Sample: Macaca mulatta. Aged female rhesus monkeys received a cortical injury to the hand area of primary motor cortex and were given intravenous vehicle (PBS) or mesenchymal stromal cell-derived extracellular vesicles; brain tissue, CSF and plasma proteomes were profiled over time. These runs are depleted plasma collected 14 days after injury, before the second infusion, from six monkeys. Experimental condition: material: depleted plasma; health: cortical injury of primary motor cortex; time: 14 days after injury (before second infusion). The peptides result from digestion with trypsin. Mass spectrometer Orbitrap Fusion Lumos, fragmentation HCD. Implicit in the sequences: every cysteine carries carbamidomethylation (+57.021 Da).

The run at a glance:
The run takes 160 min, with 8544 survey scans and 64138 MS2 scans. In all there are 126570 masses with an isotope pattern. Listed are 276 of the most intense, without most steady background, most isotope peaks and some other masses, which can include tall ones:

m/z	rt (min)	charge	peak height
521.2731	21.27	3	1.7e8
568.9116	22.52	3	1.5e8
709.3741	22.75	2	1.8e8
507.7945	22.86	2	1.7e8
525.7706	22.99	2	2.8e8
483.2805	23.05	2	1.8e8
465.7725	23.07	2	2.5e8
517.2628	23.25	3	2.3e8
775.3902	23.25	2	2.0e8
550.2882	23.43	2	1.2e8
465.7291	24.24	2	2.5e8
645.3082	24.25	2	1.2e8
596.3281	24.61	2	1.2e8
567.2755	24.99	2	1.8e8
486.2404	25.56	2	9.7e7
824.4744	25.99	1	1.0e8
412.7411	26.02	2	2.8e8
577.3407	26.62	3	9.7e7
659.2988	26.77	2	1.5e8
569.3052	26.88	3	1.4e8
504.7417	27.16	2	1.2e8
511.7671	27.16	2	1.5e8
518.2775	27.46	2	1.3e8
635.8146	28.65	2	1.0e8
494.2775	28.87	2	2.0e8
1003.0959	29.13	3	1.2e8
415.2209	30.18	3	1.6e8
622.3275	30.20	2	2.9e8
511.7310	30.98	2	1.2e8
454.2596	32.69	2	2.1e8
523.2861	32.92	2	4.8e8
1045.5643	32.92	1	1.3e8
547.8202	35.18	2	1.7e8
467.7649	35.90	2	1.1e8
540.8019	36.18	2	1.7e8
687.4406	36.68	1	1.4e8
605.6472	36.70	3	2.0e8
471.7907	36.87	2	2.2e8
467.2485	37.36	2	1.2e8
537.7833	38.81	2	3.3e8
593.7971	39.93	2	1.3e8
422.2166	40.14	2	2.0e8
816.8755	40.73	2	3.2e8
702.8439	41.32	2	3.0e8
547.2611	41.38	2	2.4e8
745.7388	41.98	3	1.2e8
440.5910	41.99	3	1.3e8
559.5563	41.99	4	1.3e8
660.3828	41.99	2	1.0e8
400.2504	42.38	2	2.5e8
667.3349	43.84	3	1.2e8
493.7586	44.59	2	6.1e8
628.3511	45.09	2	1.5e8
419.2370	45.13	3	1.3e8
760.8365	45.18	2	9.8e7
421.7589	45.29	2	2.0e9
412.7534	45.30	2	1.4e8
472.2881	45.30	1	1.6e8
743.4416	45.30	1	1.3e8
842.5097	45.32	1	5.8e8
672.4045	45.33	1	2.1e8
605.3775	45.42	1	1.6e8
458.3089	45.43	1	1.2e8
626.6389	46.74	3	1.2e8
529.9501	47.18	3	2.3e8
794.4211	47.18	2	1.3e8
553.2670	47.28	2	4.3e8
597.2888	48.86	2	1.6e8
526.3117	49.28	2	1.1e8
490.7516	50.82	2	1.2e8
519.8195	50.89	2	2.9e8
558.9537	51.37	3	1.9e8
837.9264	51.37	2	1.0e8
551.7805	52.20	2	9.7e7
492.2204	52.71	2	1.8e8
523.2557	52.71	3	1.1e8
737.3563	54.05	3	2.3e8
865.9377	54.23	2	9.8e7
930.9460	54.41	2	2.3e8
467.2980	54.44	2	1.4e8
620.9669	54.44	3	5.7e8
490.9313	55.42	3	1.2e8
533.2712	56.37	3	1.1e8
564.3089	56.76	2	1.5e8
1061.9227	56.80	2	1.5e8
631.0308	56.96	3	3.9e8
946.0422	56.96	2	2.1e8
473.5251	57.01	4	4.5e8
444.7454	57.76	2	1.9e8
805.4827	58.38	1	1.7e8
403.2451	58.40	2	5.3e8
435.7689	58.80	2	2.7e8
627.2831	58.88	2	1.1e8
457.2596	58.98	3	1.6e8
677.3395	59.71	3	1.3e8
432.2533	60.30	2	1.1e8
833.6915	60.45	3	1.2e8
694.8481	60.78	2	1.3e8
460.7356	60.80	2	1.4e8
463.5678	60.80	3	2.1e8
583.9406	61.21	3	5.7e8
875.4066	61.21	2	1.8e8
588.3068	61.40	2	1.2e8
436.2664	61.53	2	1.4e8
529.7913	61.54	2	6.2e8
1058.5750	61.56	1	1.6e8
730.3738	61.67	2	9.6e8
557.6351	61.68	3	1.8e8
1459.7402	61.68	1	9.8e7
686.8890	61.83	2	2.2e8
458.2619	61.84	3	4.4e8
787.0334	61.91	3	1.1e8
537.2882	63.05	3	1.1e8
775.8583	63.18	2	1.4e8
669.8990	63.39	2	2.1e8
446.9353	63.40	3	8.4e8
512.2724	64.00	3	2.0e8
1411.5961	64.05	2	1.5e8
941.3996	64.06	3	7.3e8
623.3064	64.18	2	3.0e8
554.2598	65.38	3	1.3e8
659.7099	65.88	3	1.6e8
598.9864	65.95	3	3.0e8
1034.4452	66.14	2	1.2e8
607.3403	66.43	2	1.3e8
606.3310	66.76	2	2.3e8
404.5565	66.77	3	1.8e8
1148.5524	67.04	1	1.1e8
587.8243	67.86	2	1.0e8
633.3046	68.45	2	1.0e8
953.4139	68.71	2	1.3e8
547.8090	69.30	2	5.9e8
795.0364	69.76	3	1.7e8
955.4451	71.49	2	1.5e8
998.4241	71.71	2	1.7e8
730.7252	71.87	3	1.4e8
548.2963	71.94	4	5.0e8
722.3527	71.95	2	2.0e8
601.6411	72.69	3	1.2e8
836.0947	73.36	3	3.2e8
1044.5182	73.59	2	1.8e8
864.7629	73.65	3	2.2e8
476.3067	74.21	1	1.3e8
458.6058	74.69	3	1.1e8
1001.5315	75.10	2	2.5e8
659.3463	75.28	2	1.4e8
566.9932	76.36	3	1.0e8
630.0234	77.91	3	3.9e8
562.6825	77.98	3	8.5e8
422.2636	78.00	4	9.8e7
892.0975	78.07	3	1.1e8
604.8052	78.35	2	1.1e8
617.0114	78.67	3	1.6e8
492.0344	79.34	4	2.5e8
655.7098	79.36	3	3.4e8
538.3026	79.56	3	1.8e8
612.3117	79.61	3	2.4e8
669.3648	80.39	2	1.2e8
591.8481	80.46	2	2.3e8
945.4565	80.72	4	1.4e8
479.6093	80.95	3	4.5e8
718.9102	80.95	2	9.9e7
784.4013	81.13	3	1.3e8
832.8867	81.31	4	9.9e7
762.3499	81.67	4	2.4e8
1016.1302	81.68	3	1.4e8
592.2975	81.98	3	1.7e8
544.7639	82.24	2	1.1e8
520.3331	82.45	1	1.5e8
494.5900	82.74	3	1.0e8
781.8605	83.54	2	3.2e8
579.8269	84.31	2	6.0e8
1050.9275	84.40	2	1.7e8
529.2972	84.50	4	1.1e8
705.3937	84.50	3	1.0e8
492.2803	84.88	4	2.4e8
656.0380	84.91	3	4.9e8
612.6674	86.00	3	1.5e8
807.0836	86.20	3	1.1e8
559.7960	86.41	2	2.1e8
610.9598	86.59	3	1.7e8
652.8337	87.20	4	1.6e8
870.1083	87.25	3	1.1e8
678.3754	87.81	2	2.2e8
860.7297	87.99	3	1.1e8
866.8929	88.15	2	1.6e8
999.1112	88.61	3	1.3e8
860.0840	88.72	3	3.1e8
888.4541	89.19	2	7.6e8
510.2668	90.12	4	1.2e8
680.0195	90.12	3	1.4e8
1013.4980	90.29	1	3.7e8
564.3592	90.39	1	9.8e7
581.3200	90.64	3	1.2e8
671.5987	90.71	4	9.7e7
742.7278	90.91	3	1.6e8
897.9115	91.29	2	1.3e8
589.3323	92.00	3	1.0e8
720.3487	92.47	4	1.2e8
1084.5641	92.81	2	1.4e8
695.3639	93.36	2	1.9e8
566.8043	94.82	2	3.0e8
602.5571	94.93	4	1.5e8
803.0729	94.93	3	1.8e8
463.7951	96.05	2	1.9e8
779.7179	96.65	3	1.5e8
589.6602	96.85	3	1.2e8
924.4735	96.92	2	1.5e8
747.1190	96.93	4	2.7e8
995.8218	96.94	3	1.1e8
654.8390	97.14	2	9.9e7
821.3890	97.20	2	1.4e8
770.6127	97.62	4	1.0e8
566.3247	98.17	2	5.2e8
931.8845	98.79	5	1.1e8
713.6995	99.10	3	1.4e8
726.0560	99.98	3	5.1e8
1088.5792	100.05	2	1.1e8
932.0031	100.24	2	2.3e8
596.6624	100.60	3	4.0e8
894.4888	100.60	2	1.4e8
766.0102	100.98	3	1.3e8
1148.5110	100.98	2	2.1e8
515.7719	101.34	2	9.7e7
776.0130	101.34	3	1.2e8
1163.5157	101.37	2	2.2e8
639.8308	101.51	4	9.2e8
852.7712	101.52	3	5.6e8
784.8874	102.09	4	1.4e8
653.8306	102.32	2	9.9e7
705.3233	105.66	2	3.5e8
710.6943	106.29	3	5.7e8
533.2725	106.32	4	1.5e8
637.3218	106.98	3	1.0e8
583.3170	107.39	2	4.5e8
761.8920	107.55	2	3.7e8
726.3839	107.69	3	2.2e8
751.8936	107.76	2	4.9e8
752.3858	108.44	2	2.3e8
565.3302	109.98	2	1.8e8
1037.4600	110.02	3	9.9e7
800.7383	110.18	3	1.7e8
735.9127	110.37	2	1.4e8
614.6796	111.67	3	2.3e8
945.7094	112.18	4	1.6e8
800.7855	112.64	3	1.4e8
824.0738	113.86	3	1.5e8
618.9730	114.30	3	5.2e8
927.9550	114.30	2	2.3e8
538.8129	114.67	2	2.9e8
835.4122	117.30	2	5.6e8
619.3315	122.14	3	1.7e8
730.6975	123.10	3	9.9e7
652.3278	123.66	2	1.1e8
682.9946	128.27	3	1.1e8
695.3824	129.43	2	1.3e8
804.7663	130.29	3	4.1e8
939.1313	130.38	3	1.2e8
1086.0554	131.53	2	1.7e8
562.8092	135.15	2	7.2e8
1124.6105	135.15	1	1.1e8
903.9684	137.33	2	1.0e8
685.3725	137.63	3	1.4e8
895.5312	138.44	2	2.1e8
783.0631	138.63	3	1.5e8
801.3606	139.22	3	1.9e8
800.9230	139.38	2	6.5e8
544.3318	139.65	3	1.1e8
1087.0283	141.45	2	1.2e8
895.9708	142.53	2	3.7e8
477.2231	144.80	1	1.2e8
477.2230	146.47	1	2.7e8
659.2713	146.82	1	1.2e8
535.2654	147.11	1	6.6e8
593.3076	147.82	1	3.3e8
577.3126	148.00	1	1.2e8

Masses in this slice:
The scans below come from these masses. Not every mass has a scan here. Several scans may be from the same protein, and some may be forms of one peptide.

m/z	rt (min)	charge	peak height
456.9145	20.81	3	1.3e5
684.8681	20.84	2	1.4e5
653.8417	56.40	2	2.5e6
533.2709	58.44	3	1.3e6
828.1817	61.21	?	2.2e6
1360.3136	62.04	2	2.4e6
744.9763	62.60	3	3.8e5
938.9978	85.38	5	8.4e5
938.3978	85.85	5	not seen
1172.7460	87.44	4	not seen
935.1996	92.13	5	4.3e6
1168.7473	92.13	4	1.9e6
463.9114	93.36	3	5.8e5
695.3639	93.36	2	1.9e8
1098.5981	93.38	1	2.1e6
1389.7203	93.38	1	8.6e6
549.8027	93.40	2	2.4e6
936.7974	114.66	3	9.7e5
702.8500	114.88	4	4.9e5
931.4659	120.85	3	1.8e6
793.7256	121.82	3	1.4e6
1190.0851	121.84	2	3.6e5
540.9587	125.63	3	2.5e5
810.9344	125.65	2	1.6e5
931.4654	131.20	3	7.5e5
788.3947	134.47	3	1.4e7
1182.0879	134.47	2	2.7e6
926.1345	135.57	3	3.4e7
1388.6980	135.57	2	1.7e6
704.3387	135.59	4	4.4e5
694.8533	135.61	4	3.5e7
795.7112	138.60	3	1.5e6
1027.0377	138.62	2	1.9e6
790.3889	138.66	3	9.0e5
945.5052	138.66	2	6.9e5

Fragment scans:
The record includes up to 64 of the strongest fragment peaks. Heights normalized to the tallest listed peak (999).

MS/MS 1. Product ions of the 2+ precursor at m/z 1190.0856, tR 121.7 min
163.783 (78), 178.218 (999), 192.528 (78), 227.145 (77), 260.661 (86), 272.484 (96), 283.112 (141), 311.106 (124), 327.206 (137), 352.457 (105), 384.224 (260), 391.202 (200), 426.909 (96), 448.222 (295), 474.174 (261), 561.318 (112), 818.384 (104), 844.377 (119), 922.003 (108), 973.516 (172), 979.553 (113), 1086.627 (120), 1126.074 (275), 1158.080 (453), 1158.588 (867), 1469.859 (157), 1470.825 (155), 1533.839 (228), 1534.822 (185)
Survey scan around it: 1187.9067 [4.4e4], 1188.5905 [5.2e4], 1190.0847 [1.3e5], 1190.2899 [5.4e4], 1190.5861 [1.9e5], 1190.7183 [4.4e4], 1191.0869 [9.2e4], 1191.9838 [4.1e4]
Annotation: 448.222 is y4, 474.174 is b3, 384.224 is y4-CH4SO, 1533.839 is y14, 391.202 is y3, 283.112 is a2, 327.206 is y3-CH4SO, 311.106 is b2, 844.377 is b15-H2O++, 561.318 is y5
Proposed sequence: M(ox)YYSAVDPTKDIFTGLIGPM(ox)K [90%]
Source protein: Ceruloplasmin (CP, A0A1D5QT32)

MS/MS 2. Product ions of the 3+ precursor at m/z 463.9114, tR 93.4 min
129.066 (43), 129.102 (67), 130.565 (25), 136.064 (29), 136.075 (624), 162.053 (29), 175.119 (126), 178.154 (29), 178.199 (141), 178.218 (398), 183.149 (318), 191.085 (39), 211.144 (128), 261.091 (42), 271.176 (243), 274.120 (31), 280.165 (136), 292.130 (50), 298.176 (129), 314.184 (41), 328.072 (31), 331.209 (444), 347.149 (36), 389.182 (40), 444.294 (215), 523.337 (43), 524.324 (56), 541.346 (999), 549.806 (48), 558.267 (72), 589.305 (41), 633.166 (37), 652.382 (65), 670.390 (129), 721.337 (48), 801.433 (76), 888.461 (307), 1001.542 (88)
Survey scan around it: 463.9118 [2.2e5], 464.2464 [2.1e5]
Annotation: 541.346 is y5, 136.075 is Y immonium, 331.209 is y3, 183.149 is internal-PL-CO, 888.461 is y8, 271.176 is y5++, 444.294 is y4, 280.165 is internal-PLS-H2O, 298.176 is internal-PLS, 670.390 is y6, 211.144 is internal-PL, 175.119 is y1, 1001.542 is y9, 801.433 is y7, 652.382 is y6-H2O, 524.324 is y5-NH3, 292.130 is b3, 549.806 is y10++, 129.066 is b2, 261.091 is internal-ME, 314.184 is y3-NH3, 389.182 is b4, 274.120 is b3-H2O
Proposed sequence: GAYPLSMEPIGVR [99%]
Source protein: Ceruloplasmin (CP, A0A1D5QT32)

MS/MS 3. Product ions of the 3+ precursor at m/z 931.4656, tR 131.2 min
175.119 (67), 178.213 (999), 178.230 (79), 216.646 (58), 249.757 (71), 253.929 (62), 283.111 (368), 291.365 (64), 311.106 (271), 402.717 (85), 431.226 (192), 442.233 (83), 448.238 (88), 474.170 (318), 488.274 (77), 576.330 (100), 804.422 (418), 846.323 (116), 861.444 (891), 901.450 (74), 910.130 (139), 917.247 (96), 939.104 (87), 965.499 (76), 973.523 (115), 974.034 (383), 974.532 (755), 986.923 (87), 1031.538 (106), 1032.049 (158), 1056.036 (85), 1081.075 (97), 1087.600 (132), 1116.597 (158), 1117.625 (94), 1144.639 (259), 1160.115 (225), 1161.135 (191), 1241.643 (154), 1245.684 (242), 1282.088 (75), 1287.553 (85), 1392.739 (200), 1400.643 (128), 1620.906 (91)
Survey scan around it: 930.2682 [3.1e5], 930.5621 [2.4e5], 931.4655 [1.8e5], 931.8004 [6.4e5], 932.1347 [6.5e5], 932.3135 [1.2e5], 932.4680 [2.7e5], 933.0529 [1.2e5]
Against scan 1, the neutral mass is about 413.22 Da heavier. The peaks in common include scan 1's b2 and b3. Moved by the same mass: scan 1's y3 to 804.422 (y6 here), y4 to 861.444 (y7 here), y5 to 974.532 (y8 here).
Annotation: 861.444 is y7, 974.532 is y8, 804.422 is y6, 974.034 is y17++, 283.111 is a2, 474.170 is b3, 311.106 is b2, 1144.639 is y10, 1245.684 is y11, 1160.115 is y21++, 1392.739 is y12, 431.226 is y7++, 1116.597 is y20++, 1032.049 is y18++ isotope, 1241.643 is y22++, 910.130 is precursor-CH4SO+++, 1087.600 is y9, 1400.643 is b12, 846.323 is b7, 1031.538 is y18++, 576.330 is y4, 1081.075 is y19++, 448.238 is y3, 1287.553 is b11, 402.717 is y6++, 442.233 is internal-DPTK, 175.119 is y1
Proposed sequence: M(ox)YYSAVDPTKDIFTGLIGPMKICR [99%]
Source protein: Ceruloplasmin (CP, A0A1D5QT32)

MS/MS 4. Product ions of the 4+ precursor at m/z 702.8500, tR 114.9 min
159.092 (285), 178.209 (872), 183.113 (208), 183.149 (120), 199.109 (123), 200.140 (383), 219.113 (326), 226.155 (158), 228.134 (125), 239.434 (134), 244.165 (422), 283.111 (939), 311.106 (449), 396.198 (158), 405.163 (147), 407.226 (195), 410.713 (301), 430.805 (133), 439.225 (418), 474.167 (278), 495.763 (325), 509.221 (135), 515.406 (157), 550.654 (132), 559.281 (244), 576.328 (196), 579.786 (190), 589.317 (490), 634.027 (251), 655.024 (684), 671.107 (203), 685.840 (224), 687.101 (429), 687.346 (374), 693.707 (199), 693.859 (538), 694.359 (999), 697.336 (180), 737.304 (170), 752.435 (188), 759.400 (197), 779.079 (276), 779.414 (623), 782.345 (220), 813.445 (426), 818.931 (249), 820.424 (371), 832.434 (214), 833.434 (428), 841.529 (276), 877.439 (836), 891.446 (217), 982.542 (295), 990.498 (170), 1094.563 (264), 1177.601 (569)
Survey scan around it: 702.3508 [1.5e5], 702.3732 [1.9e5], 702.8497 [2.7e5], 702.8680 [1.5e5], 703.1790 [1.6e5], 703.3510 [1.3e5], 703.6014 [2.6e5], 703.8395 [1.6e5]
Relative to scan 3, this peptide measures about 16.00 Da heavier. Shared peaks include scan 3's b2, b3 and y4. Shifted by that mass, divided by the ion's charge: scan 3's y6 to 820.424, y6++ to 410.713, y7 to 877.439, y7++ to 439.225.
Annotation: 283.111 is a2, 877.439 is y7, 655.024 is y17+++, 779.414 is y21+++ isotope, 311.106 is b2, 833.434 is y22+++, 813.445 is y7-CH4SO, 439.225 is y7++, 820.424 is y6, 495.763 is y8++, 410.713 is y6++, 474.167 is b3, 779.079 is y21+++, 818.931 is y14++, 576.328 is y4, 407.226 is y7-CH4SO++
Proposed sequence: M(ox)YYSAVDPTKDIFTGLIGPM(ox)KICR [90%]
Source protein: Ceruloplasmin (CP, A0A1D5QT32)

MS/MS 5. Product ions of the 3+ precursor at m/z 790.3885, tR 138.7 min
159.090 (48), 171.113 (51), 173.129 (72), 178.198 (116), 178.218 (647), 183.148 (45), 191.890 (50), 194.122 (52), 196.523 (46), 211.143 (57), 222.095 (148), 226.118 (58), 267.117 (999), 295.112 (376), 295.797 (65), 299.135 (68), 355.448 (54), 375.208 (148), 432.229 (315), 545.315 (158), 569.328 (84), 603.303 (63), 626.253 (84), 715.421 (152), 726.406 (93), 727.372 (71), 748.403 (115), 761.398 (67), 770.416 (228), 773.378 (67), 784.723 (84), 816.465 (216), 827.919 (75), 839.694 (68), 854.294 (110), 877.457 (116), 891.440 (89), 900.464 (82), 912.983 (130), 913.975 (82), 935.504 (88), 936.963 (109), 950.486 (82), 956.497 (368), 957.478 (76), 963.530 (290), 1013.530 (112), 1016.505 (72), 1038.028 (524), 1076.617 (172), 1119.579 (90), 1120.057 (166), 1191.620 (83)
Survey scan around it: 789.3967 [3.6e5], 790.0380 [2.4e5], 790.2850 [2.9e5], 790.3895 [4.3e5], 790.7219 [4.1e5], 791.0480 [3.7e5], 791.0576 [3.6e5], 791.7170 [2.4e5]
Annotation: 267.117 is a2, 1038.028 is y19++, 295.112 is b2, 956.497 is y18++, 432.229 is y4, 963.530 is y9, 770.416 is y14++, 816.465 is y8, 1076.617 is y10, 545.315 is y5, 715.421 is y7, 375.208 is y3, 912.983 is y17++, 877.457 is y16++, 1119.579 is y20++, 784.723 is precursor-NH3+++, 827.919 is y15++, 761.398 is y14-H2O++, 171.113 is internal-AV
Proposed sequence: MYYSAVDPTKDIFTGLIGPMK + a sodium ion in place of a proton (+21.982 Da) (site open) [90%]
Source protein: Ceruloplasmin (CP, A0A1D5QT32)

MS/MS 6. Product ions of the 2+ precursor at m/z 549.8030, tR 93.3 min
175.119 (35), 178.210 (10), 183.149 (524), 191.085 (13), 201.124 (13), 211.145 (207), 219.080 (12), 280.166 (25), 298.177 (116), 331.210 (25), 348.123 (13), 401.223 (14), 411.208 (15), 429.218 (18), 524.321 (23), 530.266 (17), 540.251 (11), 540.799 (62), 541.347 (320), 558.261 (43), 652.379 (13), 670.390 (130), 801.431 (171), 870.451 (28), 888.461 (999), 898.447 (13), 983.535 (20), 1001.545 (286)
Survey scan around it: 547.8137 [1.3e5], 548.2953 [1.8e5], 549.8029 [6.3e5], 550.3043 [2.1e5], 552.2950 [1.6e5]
Relative to scan 2, the neutral mass is about 291.12 Da lighter. Shared peaks include that scan's y1, y3, y5, y6, y7, y8 and y9.
Annotation: 888.461 is y8, 183.149 is a2, 541.347 is y5, 1001.545 is y9, 211.145 is b2, 801.431 is y7, 670.390 is y6, 298.177 is b3, 540.799 is precursor-H2O++, 558.261 is b5, 175.119 is y1, 870.451 is y8-H2O, 280.166 is b3-H2O, 331.210 is y3, 524.321 is y5-NH3, 983.535 is y9-H2O, 429.218 is b4, 530.266 is a5, 411.208 is b4-H2O, 401.223 is y7++, 201.124 is internal-LS, 348.123 is internal-SME, 191.085 is internal-SM-CO, 652.379 is y6-H2O, 219.080 is internal-SM, 540.251 is b5-H2O
Proposed sequence: PLSMEPIGVR [99%]
Source protein: Ceruloplasmin (CP, A0A1D5QT32)

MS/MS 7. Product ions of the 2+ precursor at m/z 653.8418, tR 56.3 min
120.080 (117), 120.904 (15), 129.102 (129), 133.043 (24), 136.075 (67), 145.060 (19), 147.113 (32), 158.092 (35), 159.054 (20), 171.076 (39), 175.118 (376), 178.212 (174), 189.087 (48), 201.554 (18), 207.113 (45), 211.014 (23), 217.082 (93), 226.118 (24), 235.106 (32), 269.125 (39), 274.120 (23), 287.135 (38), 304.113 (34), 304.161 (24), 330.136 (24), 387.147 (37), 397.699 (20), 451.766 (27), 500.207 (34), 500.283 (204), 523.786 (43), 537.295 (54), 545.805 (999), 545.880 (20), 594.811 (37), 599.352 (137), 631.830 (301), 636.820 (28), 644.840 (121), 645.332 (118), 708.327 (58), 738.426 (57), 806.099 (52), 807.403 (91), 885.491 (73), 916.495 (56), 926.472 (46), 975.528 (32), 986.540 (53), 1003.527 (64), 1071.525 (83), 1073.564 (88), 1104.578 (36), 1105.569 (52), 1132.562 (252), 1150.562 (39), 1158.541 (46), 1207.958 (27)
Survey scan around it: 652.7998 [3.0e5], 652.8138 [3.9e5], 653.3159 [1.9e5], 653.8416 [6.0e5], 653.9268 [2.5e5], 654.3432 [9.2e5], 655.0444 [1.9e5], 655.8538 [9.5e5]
Annotation: 545.805 is y9++, 175.118 is y1, 1132.562 is b10, 500.283 is y4, 599.352 is y5, 644.840 is precursor-H2O++, 645.332 is precursor-NH3++, 120.080 is F immonium, 217.082 is b2, 807.403 is b7, 1073.564 is y9-NH3, 885.491 is y7-NH3, 1003.527 is b9, 708.327 is b6, 738.426 is y6-NH3, 537.295 is y9-NH3++, 986.540 is y8-NH3, 189.087 is a2, 287.135 is y2-NH3, 387.147 is b4-H2O, 594.811 is y10-NH3++, 158.092 is y1-NH3, 304.113 is b3, 975.528 is a9, 451.766 is y7++, 304.161 is y2
Proposed sequence: TDSTFRVPVER [99%]
Source protein: Ceruloplasmin (CP, A0A1D5QT32)

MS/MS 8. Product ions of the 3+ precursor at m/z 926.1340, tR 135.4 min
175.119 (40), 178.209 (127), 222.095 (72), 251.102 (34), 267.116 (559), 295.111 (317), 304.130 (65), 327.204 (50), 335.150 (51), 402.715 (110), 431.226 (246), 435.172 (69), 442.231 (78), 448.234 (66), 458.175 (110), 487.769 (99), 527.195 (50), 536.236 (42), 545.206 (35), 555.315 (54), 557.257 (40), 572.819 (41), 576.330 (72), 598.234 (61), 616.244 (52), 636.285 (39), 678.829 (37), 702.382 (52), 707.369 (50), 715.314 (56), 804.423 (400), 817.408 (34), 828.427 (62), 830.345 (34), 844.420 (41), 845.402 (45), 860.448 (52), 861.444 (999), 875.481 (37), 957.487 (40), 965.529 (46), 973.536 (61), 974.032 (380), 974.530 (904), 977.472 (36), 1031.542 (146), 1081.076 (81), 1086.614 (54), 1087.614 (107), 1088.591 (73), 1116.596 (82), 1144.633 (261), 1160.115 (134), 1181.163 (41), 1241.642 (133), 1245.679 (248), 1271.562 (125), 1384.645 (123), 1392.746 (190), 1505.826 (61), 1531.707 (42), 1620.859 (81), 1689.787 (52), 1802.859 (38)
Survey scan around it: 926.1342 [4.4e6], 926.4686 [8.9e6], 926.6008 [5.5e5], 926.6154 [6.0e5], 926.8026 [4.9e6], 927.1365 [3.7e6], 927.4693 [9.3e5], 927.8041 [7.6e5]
Relative to scan 3, this peptide measures about 15.99 Da lighter. The peaks in common include that scan's y11, y12, y17++, y18++, y19++, y20++, y21++ and y22++. Moved by the same mass: scan 3's b2 to 295.111, b3 to 458.175, b7 to 830.345, b11 to 1271.562, b12 to 1384.645.
Annotation: 861.444 is y7, 974.530 is y8, 267.116 is a2, 804.423 is y6, 974.032 is y17++, 295.111 is b2, 1144.633 is y10, 1245.679 is y11, 431.226 is y7++, 1392.746 is y12, 1031.542 is y18++, 1160.115 is y21++, 1241.642 is y22++, 1271.562 is b11, 1384.645 is b12, 458.175 is b3, 402.715 is y6++, 1087.614 is y9, 487.769 is y8++, 1116.596 is y20++, 1081.076 is y19++, 1620.859 is y14, 442.231 is internal-DPTK, 576.330 is y4, 448.234 is y3, 1505.826 is y13, 598.234 is b5-H2O, 715.314 is b6, 555.315 is internal-PTKDI, 616.244 is b5, 1689.787 is b15, 702.382 is internal-PTKDIF, 335.150 is y2, 327.204 is internal-PTK, 527.195 is b4-H2O, 707.369 is y5, 845.402 is b15++, 1531.707 is b13, 572.819 is y10++, 844.420 is y7-NH3, 175.119 is y1, 636.285 is b11++, 1802.859 is b16, 545.206 is b4, 830.345 is b7, 251.102 is internal-YS
Proposed sequence: MYYSAVDPTKDIFTGLIGPMKICR [99%]
Source protein: Ceruloplasmin (CP, A0A1D5QT32)

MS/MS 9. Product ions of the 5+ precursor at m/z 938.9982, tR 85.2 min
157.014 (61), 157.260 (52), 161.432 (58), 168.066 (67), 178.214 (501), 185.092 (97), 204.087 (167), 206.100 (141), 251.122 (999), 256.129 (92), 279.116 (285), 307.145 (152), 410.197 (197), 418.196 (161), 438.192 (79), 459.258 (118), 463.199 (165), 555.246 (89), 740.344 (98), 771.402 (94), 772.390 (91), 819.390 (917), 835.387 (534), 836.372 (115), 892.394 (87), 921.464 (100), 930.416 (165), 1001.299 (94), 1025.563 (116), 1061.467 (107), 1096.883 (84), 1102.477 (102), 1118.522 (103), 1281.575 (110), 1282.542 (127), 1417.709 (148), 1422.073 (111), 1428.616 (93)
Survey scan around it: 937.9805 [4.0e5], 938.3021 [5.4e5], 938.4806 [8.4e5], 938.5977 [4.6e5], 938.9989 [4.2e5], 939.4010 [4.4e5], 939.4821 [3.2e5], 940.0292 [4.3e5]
Annotation: 251.122 is a2, 819.390 is y7, 279.116 is b2, 410.197 is y7++, 463.199 is b4-H2O, 930.416 is y8-NH3, 307.145 is y2, 1281.575 is y11, 1118.522 is y10, 1428.616 is y12, 555.246 is internal-PDQVD, 892.394 is b8, 438.192 is y3
Proposed sequence: MFTTAPDQVDKEDEDFQESNKMHSMN(deam)GFM(ox)YGNQPGLNMCK with an M+2 precursor [30%]; else MFTTAPDQVDKEDEDFQESNKMHSMNGFM(ox)YGNQPGLNMCK with an M+3 precursor [10%]; else MFTTAPDQVDKEDEDFQESN(deam)KMHSMNGFM(ox)YGNQPGLNMCK with an M+2 precursor [5%]
The 1 Da shift has two readings: isotope or deamidation.
Source protein: Ceruloplasmin (CP, A0A1D5QT32), if the peptide is right

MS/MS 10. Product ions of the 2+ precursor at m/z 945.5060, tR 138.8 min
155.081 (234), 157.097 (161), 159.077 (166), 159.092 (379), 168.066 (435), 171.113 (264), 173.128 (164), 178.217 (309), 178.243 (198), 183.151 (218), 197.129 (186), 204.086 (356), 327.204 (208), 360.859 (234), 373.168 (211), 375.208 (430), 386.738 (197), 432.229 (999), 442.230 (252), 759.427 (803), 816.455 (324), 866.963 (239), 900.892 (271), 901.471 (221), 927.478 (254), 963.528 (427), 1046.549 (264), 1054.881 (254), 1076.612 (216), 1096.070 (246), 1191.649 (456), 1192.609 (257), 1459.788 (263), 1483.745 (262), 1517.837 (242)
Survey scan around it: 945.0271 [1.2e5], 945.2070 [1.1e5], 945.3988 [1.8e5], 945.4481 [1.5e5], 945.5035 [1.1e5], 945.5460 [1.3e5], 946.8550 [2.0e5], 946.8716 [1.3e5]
Relative to scan 5, this peptide measures about 479.15 Da lighter. The two peak together, so the shorter may have broken off the longer in the ion source. The peaks in common include scan 5's y3, y4, y8, y9 and y10.
Annotation: 432.229 is y4, 759.427 is y14++, 1191.649 is y11, 375.208 is y3, 963.528 is y9, 816.455 is y8, 171.113 is internal-AV, 927.478 is b9, 442.230 is internal-DPTK, 1517.837 is y14, 155.081 is internal-GP, 1076.612 is y10, 373.168 is b4, 327.204 is internal-PTK, 159.077 is b2
Proposed sequence: SAVDPTKDIFTGLIGPMK [90%]
Source protein: Ceruloplasmin (CP, A0A1D5QT32)

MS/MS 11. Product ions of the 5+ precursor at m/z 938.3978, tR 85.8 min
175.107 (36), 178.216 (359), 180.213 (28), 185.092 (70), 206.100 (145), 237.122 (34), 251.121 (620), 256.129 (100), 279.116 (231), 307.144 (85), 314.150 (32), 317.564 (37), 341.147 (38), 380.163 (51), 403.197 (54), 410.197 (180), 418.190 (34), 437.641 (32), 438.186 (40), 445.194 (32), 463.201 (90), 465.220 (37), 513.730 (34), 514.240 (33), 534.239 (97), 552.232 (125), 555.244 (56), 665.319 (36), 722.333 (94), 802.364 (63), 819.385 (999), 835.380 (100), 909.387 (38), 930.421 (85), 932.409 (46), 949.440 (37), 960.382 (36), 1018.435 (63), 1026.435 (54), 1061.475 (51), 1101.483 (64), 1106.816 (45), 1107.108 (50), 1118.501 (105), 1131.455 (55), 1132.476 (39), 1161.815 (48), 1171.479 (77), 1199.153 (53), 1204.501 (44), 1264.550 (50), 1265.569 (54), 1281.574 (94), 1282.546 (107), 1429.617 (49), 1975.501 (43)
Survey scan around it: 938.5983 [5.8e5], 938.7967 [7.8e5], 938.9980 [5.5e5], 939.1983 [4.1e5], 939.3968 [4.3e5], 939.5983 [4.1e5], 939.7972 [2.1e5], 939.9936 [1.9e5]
Annotation: 819.385 is y7, 251.121 is a2, 279.116 is b2, 410.197 is y7++, 552.232 is y4, 1118.501 is y10, 534.239 is b5-H2O, 722.333 is y6, 1281.574 is y11, 463.201 is b4-H2O, 307.144 is y2, 930.421 is y8-NH3, 1101.483 is y10-NH3, 802.364 is y7-NH3, 555.244 is internal-PDQVD, 380.163 is b3, 1061.475 is y9, 1264.550 is y11-NH3, 438.186 is y3, 341.147 is internal-PDQ, 665.319 is y5
Proposed sequence: MFTTAPDQVDKEDEDFQESNKMHSM(ox)NGFMYGNQPGLNMCK [40%]; else MFTTAPDQVDKEDEDFQESNKM(ox)HSMNGFMYGNQPGLNMCK [35%]; else MFTTAPDQVDKEDEDFQESNKMHSMNGFM(ox)YGNQPGLNMCK [15%]
The site of the modification is ambiguous.
Source protein: Ceruloplasmin (CP, A0A1D5QT32)

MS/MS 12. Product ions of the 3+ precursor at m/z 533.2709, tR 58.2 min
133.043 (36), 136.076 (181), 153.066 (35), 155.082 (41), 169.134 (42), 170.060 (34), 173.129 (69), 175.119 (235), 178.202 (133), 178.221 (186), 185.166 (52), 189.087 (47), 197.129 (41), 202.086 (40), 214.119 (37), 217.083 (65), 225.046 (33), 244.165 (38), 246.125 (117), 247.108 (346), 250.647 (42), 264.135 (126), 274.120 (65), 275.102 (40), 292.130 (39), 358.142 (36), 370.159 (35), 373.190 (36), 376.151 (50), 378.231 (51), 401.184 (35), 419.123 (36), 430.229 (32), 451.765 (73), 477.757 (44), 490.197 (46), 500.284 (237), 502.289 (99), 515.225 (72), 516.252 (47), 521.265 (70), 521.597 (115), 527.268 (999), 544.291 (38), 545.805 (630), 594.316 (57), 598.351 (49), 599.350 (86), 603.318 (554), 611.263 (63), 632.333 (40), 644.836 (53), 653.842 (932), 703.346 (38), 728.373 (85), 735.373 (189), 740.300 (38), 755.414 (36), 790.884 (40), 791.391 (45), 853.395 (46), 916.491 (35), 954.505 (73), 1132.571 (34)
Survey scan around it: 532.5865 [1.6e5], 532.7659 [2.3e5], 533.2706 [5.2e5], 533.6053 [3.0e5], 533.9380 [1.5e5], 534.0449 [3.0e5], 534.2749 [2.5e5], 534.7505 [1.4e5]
Relative to scan 7, the neutral mass is about 291.12 Da heavier. Recurring here: scan 7's y1, y4, y5, y7++ and y9++.
Annotation: 527.268 is precursor-H2O+++, 653.842 is y11++, 545.805 is y9++, 603.318 is y10++, 500.284 is y4, 175.119 is y1, 735.373 is y12++, 136.076 is Y immonium, 264.135 is a2, 502.289 is y8++, 599.350 is y5, 451.765 is y7++, 274.120 is b2-H2O, 217.083 is internal-TD, 594.316 is y10-H2O++, 644.836 is y11-H2O++, 378.231 is y6++, 376.151 is b3-NH3, 189.087 is internal-ST, 490.197 is b4-H2O, 250.647 is y4++, 169.134 is internal-VP-CO, 197.129 is internal-VP, 275.102 is b2-NH3, 292.130 is b2, 703.346 is b12-H2O++
Proposed sequence: QYTDSTFRVPVER [99%]
Source protein: Ceruloplasmin (CP, A0A1D5QT32)

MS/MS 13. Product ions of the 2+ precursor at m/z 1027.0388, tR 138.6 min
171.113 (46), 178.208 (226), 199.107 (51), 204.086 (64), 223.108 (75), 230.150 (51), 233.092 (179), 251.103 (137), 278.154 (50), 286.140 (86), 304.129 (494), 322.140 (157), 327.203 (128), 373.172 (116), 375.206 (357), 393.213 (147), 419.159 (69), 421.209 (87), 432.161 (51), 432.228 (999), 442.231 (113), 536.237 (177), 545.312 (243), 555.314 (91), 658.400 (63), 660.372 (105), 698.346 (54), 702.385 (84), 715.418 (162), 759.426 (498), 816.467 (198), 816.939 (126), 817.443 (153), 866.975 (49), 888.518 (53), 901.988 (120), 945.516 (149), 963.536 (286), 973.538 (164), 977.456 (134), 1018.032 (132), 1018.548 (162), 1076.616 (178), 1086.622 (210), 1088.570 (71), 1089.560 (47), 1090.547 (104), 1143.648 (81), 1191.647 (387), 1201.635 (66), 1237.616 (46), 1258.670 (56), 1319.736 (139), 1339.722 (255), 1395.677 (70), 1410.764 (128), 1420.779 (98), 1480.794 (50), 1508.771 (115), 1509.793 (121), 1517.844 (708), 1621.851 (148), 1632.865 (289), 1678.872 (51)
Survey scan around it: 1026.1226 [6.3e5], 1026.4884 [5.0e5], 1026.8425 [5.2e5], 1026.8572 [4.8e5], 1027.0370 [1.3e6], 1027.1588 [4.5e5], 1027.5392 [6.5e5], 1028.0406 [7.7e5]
Relative to scan 10, this peptide measures about 163.07 Da heavier. Shared peaks include scan 10's y3, y4, y8, y9, y10, y11, y14 and y14++. Shifted by that mass: scan 10's b2 to 322.140 (b3 here), b4 to 536.237 (b5 here), b9 to 1090.547 (b10 here).
Annotation: 432.228 is y4, 1517.844 is y14, 759.426 is y14++, 304.129 is b3-H2O, 1191.647 is y11, 375.206 is y3, 1632.865 is y15, 963.536 is y9, 545.312 is y5, 816.467 is y8, 233.092 is b2-H2O, 1076.616 is y10, 536.237 is b5, 715.418 is y7, 322.140 is b3, 817.443 is y15++ isotope, 945.516 is y18++, 1621.851 is b15, 393.213 is a4, 1319.736 is y12, 251.103 is b2, 977.456 is b9, 1018.032 is precursor-H2O++, 327.203 is internal-PTK, 816.939 is y15++, 901.988 is y17++, 373.172 is internal-SAVD, 1508.771 is b14, 442.231 is internal-DPTK, 660.372 is y12++, 1090.547 is b10, 1420.779 is y13, 555.314 is internal-PTKDI, 421.209 is b4, 286.140 is internal-AVD, 702.385 is y13-NH3++, 223.108 is a2, 1395.677 is b13, 658.400 is y6, 698.346 is b13++, 230.150 is internal-TK, 1678.872 is b16, 199.107 is internal-PT, 278.154 is y2, 171.113 is internal-AV, 1237.616 is b11
Proposed sequence: YSAVDPTKDIFTGLIGPMK [99%]
Source protein: Ceruloplasmin (CP, A0A1D5QT32)

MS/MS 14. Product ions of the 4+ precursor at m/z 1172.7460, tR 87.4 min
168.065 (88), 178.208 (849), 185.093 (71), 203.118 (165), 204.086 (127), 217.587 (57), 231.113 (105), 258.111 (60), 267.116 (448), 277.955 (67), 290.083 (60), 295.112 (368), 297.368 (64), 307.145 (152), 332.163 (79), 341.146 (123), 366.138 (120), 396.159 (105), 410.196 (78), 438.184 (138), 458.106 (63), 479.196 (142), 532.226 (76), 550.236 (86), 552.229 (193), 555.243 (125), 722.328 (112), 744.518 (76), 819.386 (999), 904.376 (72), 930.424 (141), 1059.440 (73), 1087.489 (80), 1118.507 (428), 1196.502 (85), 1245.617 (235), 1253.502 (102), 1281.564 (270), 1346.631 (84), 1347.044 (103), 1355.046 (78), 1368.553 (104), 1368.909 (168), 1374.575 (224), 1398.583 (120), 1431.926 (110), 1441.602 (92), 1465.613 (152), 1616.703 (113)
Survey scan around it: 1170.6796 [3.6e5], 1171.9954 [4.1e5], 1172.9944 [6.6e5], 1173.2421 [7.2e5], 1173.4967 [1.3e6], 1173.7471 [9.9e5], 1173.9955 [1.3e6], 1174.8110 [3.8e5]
Annotation: 819.386 is y7, 267.116 is a2, 1118.507 is y10, 295.112 is b2, 1281.564 is y11, 552.229 is y4, 307.145 is y2, 479.196 is b4-H2O, 930.424 is y8-NH3, 438.184 is y3, 555.243 is internal-PDQVD, 341.146 is internal-PDQ, 1616.703 is y14, 722.328 is y6, 231.113 is b2-CH4SO, 396.159 is b3, 550.236 is b5-H2O, 332.163 is b3-CH4SO, 410.196 is y7++, 258.111 is internal-QE
Proposed sequence: M(ox)FTTAPDQVDKEDEDFQESNKMHSMNGFMYGNQPGLNMCK [90%]
Source protein: Ceruloplasmin (CP, A0A1D5QT32)

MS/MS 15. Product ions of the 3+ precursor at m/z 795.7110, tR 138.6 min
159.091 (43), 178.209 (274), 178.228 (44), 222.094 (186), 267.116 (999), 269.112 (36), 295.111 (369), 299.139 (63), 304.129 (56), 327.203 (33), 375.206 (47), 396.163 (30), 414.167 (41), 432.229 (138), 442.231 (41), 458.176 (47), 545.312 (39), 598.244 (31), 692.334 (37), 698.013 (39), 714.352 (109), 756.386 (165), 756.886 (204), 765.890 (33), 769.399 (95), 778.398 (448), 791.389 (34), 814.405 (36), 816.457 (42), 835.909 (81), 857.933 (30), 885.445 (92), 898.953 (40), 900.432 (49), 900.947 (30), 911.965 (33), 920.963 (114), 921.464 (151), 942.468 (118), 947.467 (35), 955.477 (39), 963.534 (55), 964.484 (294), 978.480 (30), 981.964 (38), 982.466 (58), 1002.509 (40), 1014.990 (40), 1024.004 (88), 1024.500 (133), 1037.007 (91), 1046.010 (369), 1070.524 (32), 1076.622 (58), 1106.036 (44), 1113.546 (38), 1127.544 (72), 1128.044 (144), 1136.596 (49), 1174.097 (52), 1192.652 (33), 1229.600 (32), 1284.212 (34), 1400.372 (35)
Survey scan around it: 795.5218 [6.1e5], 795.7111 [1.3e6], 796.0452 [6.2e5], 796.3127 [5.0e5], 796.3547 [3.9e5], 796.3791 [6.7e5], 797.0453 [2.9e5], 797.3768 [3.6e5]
Relative to scan 5, this peptide measures about 15.97 Da heavier. Recurring here: scan 5's b2, y3, y4, y5, y9 and y10. Moved by the same mass, divided by the ion's charge: scan 5's y14++ to 778.398, y15++ to 835.909, y16++ to 885.445, y17++ to 920.963, y18++ to 964.484.
Annotation: 267.116 is a2, 778.398 is y14++, 295.111 is b2, 1046.010 is y19++, 964.484 is y18++, 921.464 is y17++ isotope, 1128.044 is y20++ isotope, 432.229 is y4, 920.963 is y17++, 769.399 is y14-H2O++, 885.445 is y16++, 1037.007 is y19-H2O++, 835.909 is y15++, 1127.544 is y20++, 1076.622 is y10, 963.534 is y9, 375.206 is y3, 458.176 is b3, 442.231 is internal-DPTK, 414.167 is internal-YYS, 955.477 is y18-H2O++, 545.312 is y5, 911.965 is y17-H2O++, 327.203 is internal-PTK, 1229.600 is y11
Proposed sequence: MYYSAVDPTKDIFTGLIGPMK with a calcium ion in place of two protons (+37.947 Da); the site is not settled [90%]
Source protein: Ceruloplasmin (CP, A0A1D5QT32)

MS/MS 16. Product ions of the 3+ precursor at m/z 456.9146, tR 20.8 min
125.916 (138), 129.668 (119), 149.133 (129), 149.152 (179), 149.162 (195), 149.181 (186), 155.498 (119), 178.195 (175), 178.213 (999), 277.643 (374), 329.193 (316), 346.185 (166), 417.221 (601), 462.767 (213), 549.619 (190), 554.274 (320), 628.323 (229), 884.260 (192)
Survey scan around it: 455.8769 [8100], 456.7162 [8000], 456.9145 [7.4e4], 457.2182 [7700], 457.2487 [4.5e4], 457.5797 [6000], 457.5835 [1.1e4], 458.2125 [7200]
Annotation: 417.221 is y4, 277.643 is y5++, 554.274 is y5, 628.323 is y11++, 346.185 is y3
Proposed sequence: ICRKGSLHANGR [90%]
Source protein: Ceruloplasmin (CP, A0A1D5QT32)

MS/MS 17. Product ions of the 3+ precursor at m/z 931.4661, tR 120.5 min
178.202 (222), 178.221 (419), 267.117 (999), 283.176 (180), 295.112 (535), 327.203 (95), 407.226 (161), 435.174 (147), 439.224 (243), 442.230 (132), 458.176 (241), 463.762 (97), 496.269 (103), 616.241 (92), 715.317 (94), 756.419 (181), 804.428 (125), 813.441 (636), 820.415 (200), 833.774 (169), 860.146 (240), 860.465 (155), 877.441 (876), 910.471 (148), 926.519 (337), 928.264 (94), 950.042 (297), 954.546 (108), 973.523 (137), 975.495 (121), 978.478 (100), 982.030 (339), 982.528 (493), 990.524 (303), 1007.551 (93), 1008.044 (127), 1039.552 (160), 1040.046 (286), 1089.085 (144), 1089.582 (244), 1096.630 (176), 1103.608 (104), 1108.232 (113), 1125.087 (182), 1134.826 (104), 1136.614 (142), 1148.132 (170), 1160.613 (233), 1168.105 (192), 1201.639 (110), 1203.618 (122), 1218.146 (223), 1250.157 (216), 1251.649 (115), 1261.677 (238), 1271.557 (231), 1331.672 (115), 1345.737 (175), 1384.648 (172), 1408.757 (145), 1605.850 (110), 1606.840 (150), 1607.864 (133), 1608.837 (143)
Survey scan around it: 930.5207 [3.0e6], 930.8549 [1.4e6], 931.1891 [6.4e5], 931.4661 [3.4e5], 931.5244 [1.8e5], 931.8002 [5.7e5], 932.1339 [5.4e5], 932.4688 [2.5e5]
Against scan 4, this peptide measures about 15.99 Da lighter. Shared peaks include scan 4's y6, y7 and y7++. Moved by the same mass: scan 4's b2 to 295.112, b3 to 458.176.
Annotation: 267.117 is a2, 877.441 is y7, 813.441 is y7-CH4SO, 295.112 is b2, 982.528 is y17++ isotope, 982.030 is y17++, 990.524 is y8, 1040.046 is y18++ isotope, 1089.582 is y19++ isotope, 439.224 is y7++, 458.176 is b3, 1261.677 is y11, 1160.613 is y10, 1271.557 is b11, 820.415 is y6, 1168.105 is y21++, 756.419 is y6-CH4SO, 1096.630 is y10-CH4SO, 1384.648 is b12, 407.226 is y7-CH4SO++, 1039.552 is y18++, 1408.757 is y12, 1089.085 is y19++, 973.523 is y17-NH3++, 442.230 is internal-DPTK, 1008.044 is y18-CH4SO++ isotope, 1103.608 is y9, 978.478 is b18-NH3++, 327.203 is internal-PTK, 715.317 is b6, 1007.551 is y18-CH4SO++, 616.241 is b5
Proposed sequence: MYYSAVDPTKDIFTGLIGPM(ox)KICR [99%]
Source protein: Ceruloplasmin (CP, A0A1D5QT32)

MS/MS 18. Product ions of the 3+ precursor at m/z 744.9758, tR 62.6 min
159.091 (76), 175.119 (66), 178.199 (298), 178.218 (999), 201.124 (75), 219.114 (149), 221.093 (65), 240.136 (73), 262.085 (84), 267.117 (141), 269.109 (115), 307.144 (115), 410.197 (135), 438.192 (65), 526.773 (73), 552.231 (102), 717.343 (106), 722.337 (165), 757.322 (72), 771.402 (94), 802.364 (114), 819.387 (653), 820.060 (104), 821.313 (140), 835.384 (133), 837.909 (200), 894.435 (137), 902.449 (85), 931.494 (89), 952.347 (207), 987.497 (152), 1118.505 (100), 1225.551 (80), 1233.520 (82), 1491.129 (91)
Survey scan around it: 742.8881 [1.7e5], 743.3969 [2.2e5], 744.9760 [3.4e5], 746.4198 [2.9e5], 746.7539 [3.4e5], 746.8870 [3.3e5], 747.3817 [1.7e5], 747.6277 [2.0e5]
Compared with scan 14, the neutral mass is about 2455.05 Da lighter. Shared peaks include scan 14's y2, y3, y4, y6, y7, y7++ and y10.
Annotation: 819.387 is y7, 952.347 is b8, 722.337 is y6, 821.313 is b7, 410.197 is y7++, 269.109 is b2, 307.144 is y2, 802.364 is y7-NH3, 552.231 is y4, 1118.505 is y10, 438.192 is y3
Proposed sequence: MHSM(ox)NGFMYGNQPGLNMCK [90%]; else M(ox)HSMNGFMYGNQPGLNMCK [5%]
The site of the modification is ambiguous.
Source protein: Ceruloplasmin (CP, A0A1D5QT32)

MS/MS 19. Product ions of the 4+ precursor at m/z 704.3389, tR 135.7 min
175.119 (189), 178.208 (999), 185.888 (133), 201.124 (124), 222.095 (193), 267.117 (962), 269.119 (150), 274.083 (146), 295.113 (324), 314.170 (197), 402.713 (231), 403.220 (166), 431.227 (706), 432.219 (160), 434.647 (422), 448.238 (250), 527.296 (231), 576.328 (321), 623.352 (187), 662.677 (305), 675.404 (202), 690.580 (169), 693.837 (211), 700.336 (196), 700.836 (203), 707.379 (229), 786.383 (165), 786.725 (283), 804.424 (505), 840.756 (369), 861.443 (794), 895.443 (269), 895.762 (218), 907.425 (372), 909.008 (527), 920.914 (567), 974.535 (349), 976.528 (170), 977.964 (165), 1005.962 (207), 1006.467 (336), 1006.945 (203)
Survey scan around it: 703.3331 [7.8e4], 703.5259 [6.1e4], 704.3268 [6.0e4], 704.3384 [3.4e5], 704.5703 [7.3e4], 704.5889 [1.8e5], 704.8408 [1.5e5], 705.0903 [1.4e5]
Annotation: 267.117 is a2, 861.443 is y7, 431.227 is y7++, 920.914 is b16++, 804.424 is y6, 840.756 is y22+++, 974.535 is y8, 1006.467 is b18++ isotope, 295.113 is b2, 576.328 is y4, 448.238 is y3, 402.713 is y6++, 707.379 is y5, 1005.962 is b18++, 175.119 is y1, 623.352 is y11++, 786.383 is y21+++
Proposed sequence: MYYSAVDPTKDIFTGLIGPMKICR plus a calcium ion in place of two protons (+37.947 Da), site not determined [40%]
Source protein: Ceruloplasmin (CP, A0A1D5QT32), if the peptide is right

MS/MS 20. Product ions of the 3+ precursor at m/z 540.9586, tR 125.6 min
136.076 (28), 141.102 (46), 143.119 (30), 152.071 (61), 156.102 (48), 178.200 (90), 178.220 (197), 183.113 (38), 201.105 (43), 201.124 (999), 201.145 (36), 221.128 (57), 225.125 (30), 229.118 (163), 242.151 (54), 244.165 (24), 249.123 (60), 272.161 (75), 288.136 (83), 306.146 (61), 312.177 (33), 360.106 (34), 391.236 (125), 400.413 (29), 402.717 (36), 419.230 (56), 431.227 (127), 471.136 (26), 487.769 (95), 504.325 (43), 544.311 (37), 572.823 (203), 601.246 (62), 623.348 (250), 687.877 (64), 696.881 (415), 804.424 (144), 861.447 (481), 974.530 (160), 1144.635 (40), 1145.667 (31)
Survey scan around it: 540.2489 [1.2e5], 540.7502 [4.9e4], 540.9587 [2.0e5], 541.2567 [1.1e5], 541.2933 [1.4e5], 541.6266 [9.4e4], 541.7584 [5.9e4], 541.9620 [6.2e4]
Relative to scan 8, this peptide measures about 1155.53 Da lighter. The peaks in common include scan 8's y6, y6++, y7, y7++, y8, y8++, y10 and y10++. Moved by the same mass: scan 8's b12 to 229.118 (b2 here).
Annotation: 201.124 is a2, 861.447 is y7, 696.881 is y12++, 623.348 is y11++, 572.823 is y10++, 229.118 is b2, 974.530 is y8, 804.424 is y6, 431.227 is y7++, 487.769 is y8++, 288.136 is internal-FTG-H2O, 272.161 is internal-TGL, 687.877 is y12-H2O++, 306.146 is internal-FTG, 249.123 is internal-FT, 221.128 is internal-FT-CO, 419.230 is internal-IFTG, 1144.635 is y10, 544.311 is y9++, 402.717 is y6++
Proposed sequence: DIFTGLIGPMKICR [99%]
Source protein: Ceruloplasmin (CP, A0A1D5QT32)

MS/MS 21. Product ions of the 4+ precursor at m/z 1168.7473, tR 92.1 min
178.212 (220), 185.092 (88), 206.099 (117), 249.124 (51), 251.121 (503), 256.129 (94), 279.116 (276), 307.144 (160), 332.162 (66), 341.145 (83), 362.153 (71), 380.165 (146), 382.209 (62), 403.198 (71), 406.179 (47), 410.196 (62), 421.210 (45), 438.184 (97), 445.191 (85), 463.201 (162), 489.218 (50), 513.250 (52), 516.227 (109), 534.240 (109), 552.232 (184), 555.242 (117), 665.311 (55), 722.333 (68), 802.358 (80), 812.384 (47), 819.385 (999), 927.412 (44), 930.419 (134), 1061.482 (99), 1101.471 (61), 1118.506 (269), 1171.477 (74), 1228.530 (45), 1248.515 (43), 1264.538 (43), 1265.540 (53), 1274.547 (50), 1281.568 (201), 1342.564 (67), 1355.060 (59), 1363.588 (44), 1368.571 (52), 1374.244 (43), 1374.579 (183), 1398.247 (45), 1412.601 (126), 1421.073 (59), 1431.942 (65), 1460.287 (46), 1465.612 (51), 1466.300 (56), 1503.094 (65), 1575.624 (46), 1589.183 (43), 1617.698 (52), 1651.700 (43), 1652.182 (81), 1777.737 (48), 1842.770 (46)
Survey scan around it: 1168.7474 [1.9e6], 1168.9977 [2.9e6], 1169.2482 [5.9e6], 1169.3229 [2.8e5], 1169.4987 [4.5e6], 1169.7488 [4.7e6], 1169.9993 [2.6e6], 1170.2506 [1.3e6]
Against scan 14, this peptide measures about 15.99 Da lighter. Recurring here: scan 14's y2, y3, y4, y6, y7, y7++, y10 and y11. Shifted by that mass: scan 14's b2 to 279.116, b3 to 380.165.
Annotation: 819.385 is y7, 251.121 is a2, 279.116 is b2, 1118.506 is y10, 1281.568 is y11, 552.232 is y4, 1374.579 is b36+++ isotope, 463.201 is b4-H2O, 307.144 is y2, 380.165 is b3, 930.419 is y8-NH3, 1412.601 is y12, 555.242 is internal-PDQVD, 534.240 is b5-H2O, 1061.482 is y9, 438.184 is y3, 341.145 is internal-PDQ, 802.358 is y7-NH3, 362.153 is b3-H2O, 722.333 is y6, 382.209 is internal-PGLN, 410.196 is y7++, 665.311 is y5, 1265.540 is y11-NH3 isotope, 513.250 is internal-PGLNM, 249.124 is internal-FT, 1777.737 is b30++, 1228.530 is b21++, 421.210 is internal-FTTA, 1374.244 is b36+++, 1264.538 is y11-NH3
Proposed sequence: MFTTAPDQVDKEDEDFQESNKMHSMNGFMYGNQPGLNMCK [90%]
Source protein: Ceruloplasmin (CP, A0A1D5QT32)

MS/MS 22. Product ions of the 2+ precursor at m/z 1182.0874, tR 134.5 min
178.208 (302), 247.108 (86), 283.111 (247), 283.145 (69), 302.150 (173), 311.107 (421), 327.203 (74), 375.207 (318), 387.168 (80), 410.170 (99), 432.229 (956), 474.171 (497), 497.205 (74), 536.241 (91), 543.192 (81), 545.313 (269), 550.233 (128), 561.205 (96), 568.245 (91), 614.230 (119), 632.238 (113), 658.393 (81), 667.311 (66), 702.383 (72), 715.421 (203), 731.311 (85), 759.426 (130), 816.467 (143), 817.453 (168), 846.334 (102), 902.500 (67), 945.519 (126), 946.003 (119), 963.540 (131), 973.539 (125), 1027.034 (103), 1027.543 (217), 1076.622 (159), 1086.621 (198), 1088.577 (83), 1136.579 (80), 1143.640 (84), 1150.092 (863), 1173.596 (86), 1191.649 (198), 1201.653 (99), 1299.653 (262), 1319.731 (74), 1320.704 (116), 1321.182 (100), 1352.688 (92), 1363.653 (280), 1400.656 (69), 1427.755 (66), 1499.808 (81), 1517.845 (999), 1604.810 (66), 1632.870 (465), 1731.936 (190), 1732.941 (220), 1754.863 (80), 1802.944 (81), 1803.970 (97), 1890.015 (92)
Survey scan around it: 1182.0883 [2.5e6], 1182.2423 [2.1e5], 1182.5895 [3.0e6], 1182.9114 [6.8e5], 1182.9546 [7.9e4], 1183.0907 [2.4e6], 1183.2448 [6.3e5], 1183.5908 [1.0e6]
Compared with scan 1, this peptide measures about 16.00 Da lighter. Recurring here: that scan's b2 and b3. Shifted by that mass: that scan's y3 to 375.207, y4 to 432.229, y5 to 545.313, y14 to 1517.845.
Annotation: 1517.845 is y14, 432.229 is y4, 1150.092 is precursor-CH4SO++, 474.171 is b3, 1632.870 is y15, 311.107 is b2, 375.207 is y3, 545.313 is y5, 283.111 is a2, 1732.941 is y16 isotope, 1027.543 is y19++ isotope, 715.421 is y7, 1191.649 is y11, 1731.936 is y16, 1076.622 is y10, 816.467 is y8, 963.540 is y9, 759.426 is y14++, 945.519 is y18++, 614.230 is b5-H2O, 632.238 is b5, 1027.034 is y19++, 846.334 is b7, 410.170 is b3-CH4SO, 561.205 is b4, 1890.015 is y18, 568.245 is b5-CH4SO, 247.108 is b2-CH4SO, 731.311 is b6, 543.192 is b4-H2O, 658.393 is y6, 1754.863 is b16-CH4SO, 497.205 is b4-CH4SO, 327.203 is internal-PTK, 1319.731 is y12, 702.383 is y13-NH3++, 1400.656 is b12, 667.311 is b6-CH4SO
Proposed sequence: M(ox)YYSAVDPTKDIFTGLIGPMK [99%]
Source protein: Ceruloplasmin (CP, A0A1D5QT32)

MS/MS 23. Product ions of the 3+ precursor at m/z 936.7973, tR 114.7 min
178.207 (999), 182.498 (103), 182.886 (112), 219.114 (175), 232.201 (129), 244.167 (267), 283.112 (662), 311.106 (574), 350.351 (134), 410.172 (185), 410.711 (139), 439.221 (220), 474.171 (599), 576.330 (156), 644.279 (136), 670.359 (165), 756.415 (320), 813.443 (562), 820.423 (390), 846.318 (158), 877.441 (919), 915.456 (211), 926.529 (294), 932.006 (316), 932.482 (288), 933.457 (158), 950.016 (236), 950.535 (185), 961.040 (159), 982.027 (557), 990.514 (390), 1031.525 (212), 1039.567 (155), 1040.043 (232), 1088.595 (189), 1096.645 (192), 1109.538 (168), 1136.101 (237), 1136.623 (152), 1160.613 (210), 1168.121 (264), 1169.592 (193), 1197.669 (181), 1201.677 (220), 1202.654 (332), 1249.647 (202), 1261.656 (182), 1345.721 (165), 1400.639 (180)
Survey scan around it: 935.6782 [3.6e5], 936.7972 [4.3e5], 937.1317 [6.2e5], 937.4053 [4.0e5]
The same neutral mass as scan 4, at another charge and at about the same time. The peaks in common include that scan's b2, b3, y4, y6, y6++, y7 and y7++.
Annotation: 877.441 is y7, 283.112 is a2, 474.171 is b3, 311.106 is b2, 813.443 is y7-CH4SO, 982.027 is y17++, 990.514 is y8, 820.423 is y6, 756.415 is y6-CH4SO, 926.529 is y8-CH4SO, 1168.121 is y21++, 439.221 is y7++, 1160.613 is y10, 1249.647 is y22++, 410.172 is b3-CH4SO, 1261.656 is y11, 1197.669 is y11-CH4SO, 1400.639 is b12, 846.318 is b7, 576.330 is y4, 410.711 is y6++, 644.279 is b11++
Proposed sequence: M(ox)YYSAVDPTKDIFTGLIGPM(ox)KICR [90%]
Source protein: Ceruloplasmin (CP, A0A1D5QT32)

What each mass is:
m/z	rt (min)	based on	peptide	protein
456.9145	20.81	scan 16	ICRKGSLHANGR	Ceruloplasmin (A0A1D5QT32)
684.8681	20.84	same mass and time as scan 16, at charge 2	ICRKGSLHANGR	Ceruloplasmin (A0A1D5QT32)
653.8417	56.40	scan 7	TDSTFRVPVER	Ceruloplasmin (A0A1D5QT32)
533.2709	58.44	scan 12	QYTDSTFRVPVER	Ceruloplasmin (A0A1D5QT32)
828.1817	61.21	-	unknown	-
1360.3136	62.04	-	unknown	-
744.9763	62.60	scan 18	MHSM(ox)NGFMYGNQPGLNMCK (site uncertain)	Ceruloplasmin (A0A1D5QT32)
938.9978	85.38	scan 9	MFTTAPDQVDKEDEDFQESNKMHSMN(deam)GFM(ox)YGNQPGLNMCK with an M+2 precursor (only a guess)	Ceruloplasmin (A0A1D5QT32), if the peptide is right
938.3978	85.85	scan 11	MFTTAPDQVDKEDEDFQESNKMHSM(ox)NGFMYGNQPGLNMCK (site uncertain)	Ceruloplasmin (A0A1D5QT32)
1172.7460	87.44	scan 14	M(ox)FTTAPDQVDKEDEDFQESNKMHSMNGFMYGNQPGLNMCK	Ceruloplasmin (A0A1D5QT32)
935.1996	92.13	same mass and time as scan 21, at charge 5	MFTTAPDQVDKEDEDFQESNKMHSMNGFMYGNQPGLNMCK	Ceruloplasmin (A0A1D5QT32)
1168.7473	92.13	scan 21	MFTTAPDQVDKEDEDFQESNKMHSMNGFMYGNQPGLNMCK	Ceruloplasmin (A0A1D5QT32)
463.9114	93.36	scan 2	GAYPLSMEPIGVR	Ceruloplasmin (A0A1D5QT32)
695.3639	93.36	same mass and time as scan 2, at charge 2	GAYPLSMEPIGVR	Ceruloplasmin (A0A1D5QT32)
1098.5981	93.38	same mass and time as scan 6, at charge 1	PLSMEPIGVR	Ceruloplasmin (A0A1D5QT32)
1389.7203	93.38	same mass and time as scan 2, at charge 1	GAYPLSMEPIGVR	Ceruloplasmin (A0A1D5QT32)
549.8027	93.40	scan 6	PLSMEPIGVR	Ceruloplasmin (A0A1D5QT32)
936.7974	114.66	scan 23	M(ox)YYSAVDPTKDIFTGLIGPM(ox)KICR	Ceruloplasmin (A0A1D5QT32)
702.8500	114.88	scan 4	M(ox)YYSAVDPTKDIFTGLIGPM(ox)KICR	Ceruloplasmin (A0A1D5QT32)
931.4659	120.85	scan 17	MYYSAVDPTKDIFTGLIGPM(ox)KICR	Ceruloplasmin (A0A1D5QT32)
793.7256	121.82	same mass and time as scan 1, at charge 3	M(ox)YYSAVDPTKDIFTGLIGPM(ox)K	Ceruloplasmin (A0A1D5QT32)
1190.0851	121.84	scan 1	M(ox)YYSAVDPTKDIFTGLIGPM(ox)K	Ceruloplasmin (A0A1D5QT32)
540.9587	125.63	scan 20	DIFTGLIGPMKICR	Ceruloplasmin (A0A1D5QT32)
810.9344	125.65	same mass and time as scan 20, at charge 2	DIFTGLIGPMKICR	Ceruloplasmin (A0A1D5QT32)
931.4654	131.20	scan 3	M(ox)YYSAVDPTKDIFTGLIGPMKICR	Ceruloplasmin (A0A1D5QT32)
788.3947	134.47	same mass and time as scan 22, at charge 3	M(ox)YYSAVDPTKDIFTGLIGPMK	Ceruloplasmin (A0A1D5QT32)
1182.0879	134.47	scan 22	M(ox)YYSAVDPTKDIFTGLIGPMK	Ceruloplasmin (A0A1D5QT32)
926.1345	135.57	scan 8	MYYSAVDPTKDIFTGLIGPMKICR	Ceruloplasmin (A0A1D5QT32)
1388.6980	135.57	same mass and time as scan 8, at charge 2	MYYSAVDPTKDIFTGLIGPMKICR	Ceruloplasmin (A0A1D5QT32)
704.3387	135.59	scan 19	MYYSAVDPTKDIFTGLIGPMKICR + a calcium ion in place of two protons (+37.947 Da) (site open) (only a guess)	Ceruloplasmin (A0A1D5QT32), if the peptide is right
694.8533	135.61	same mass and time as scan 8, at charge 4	MYYSAVDPTKDIFTGLIGPMKICR	Ceruloplasmin (A0A1D5QT32)
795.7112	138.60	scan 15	MYYSAVDPTKDIFTGLIGPMK with a calcium ion in place of two protons (+37.947 Da); the site is not settled	Ceruloplasmin (A0A1D5QT32)
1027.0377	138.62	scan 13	YSAVDPTKDIFTGLIGPMK	Ceruloplasmin (A0A1D5QT32)
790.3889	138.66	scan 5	MYYSAVDPTKDIFTGLIGPMK + a sodium ion in place of a proton (+21.982 Da) (site open)	Ceruloplasmin (A0A1D5QT32)
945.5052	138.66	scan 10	SAVDPTKDIFTGLIGPMK	Ceruloplasmin (A0A1D5QT32)

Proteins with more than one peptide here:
- Scans 1, 2, 3, 4, 5, 6, 7, 8, 10, 11, 12, 13, 14, 15, 16, 17, 18, 20, 21, 22 and 23: 12 peptides of Ceruloplasmin (CP, A0A1D5QT32). These scans cover residues 469-481, 538-570, 599-638 and 786-798 of its 1065 residues. Scans 9 and 19 may belong here too.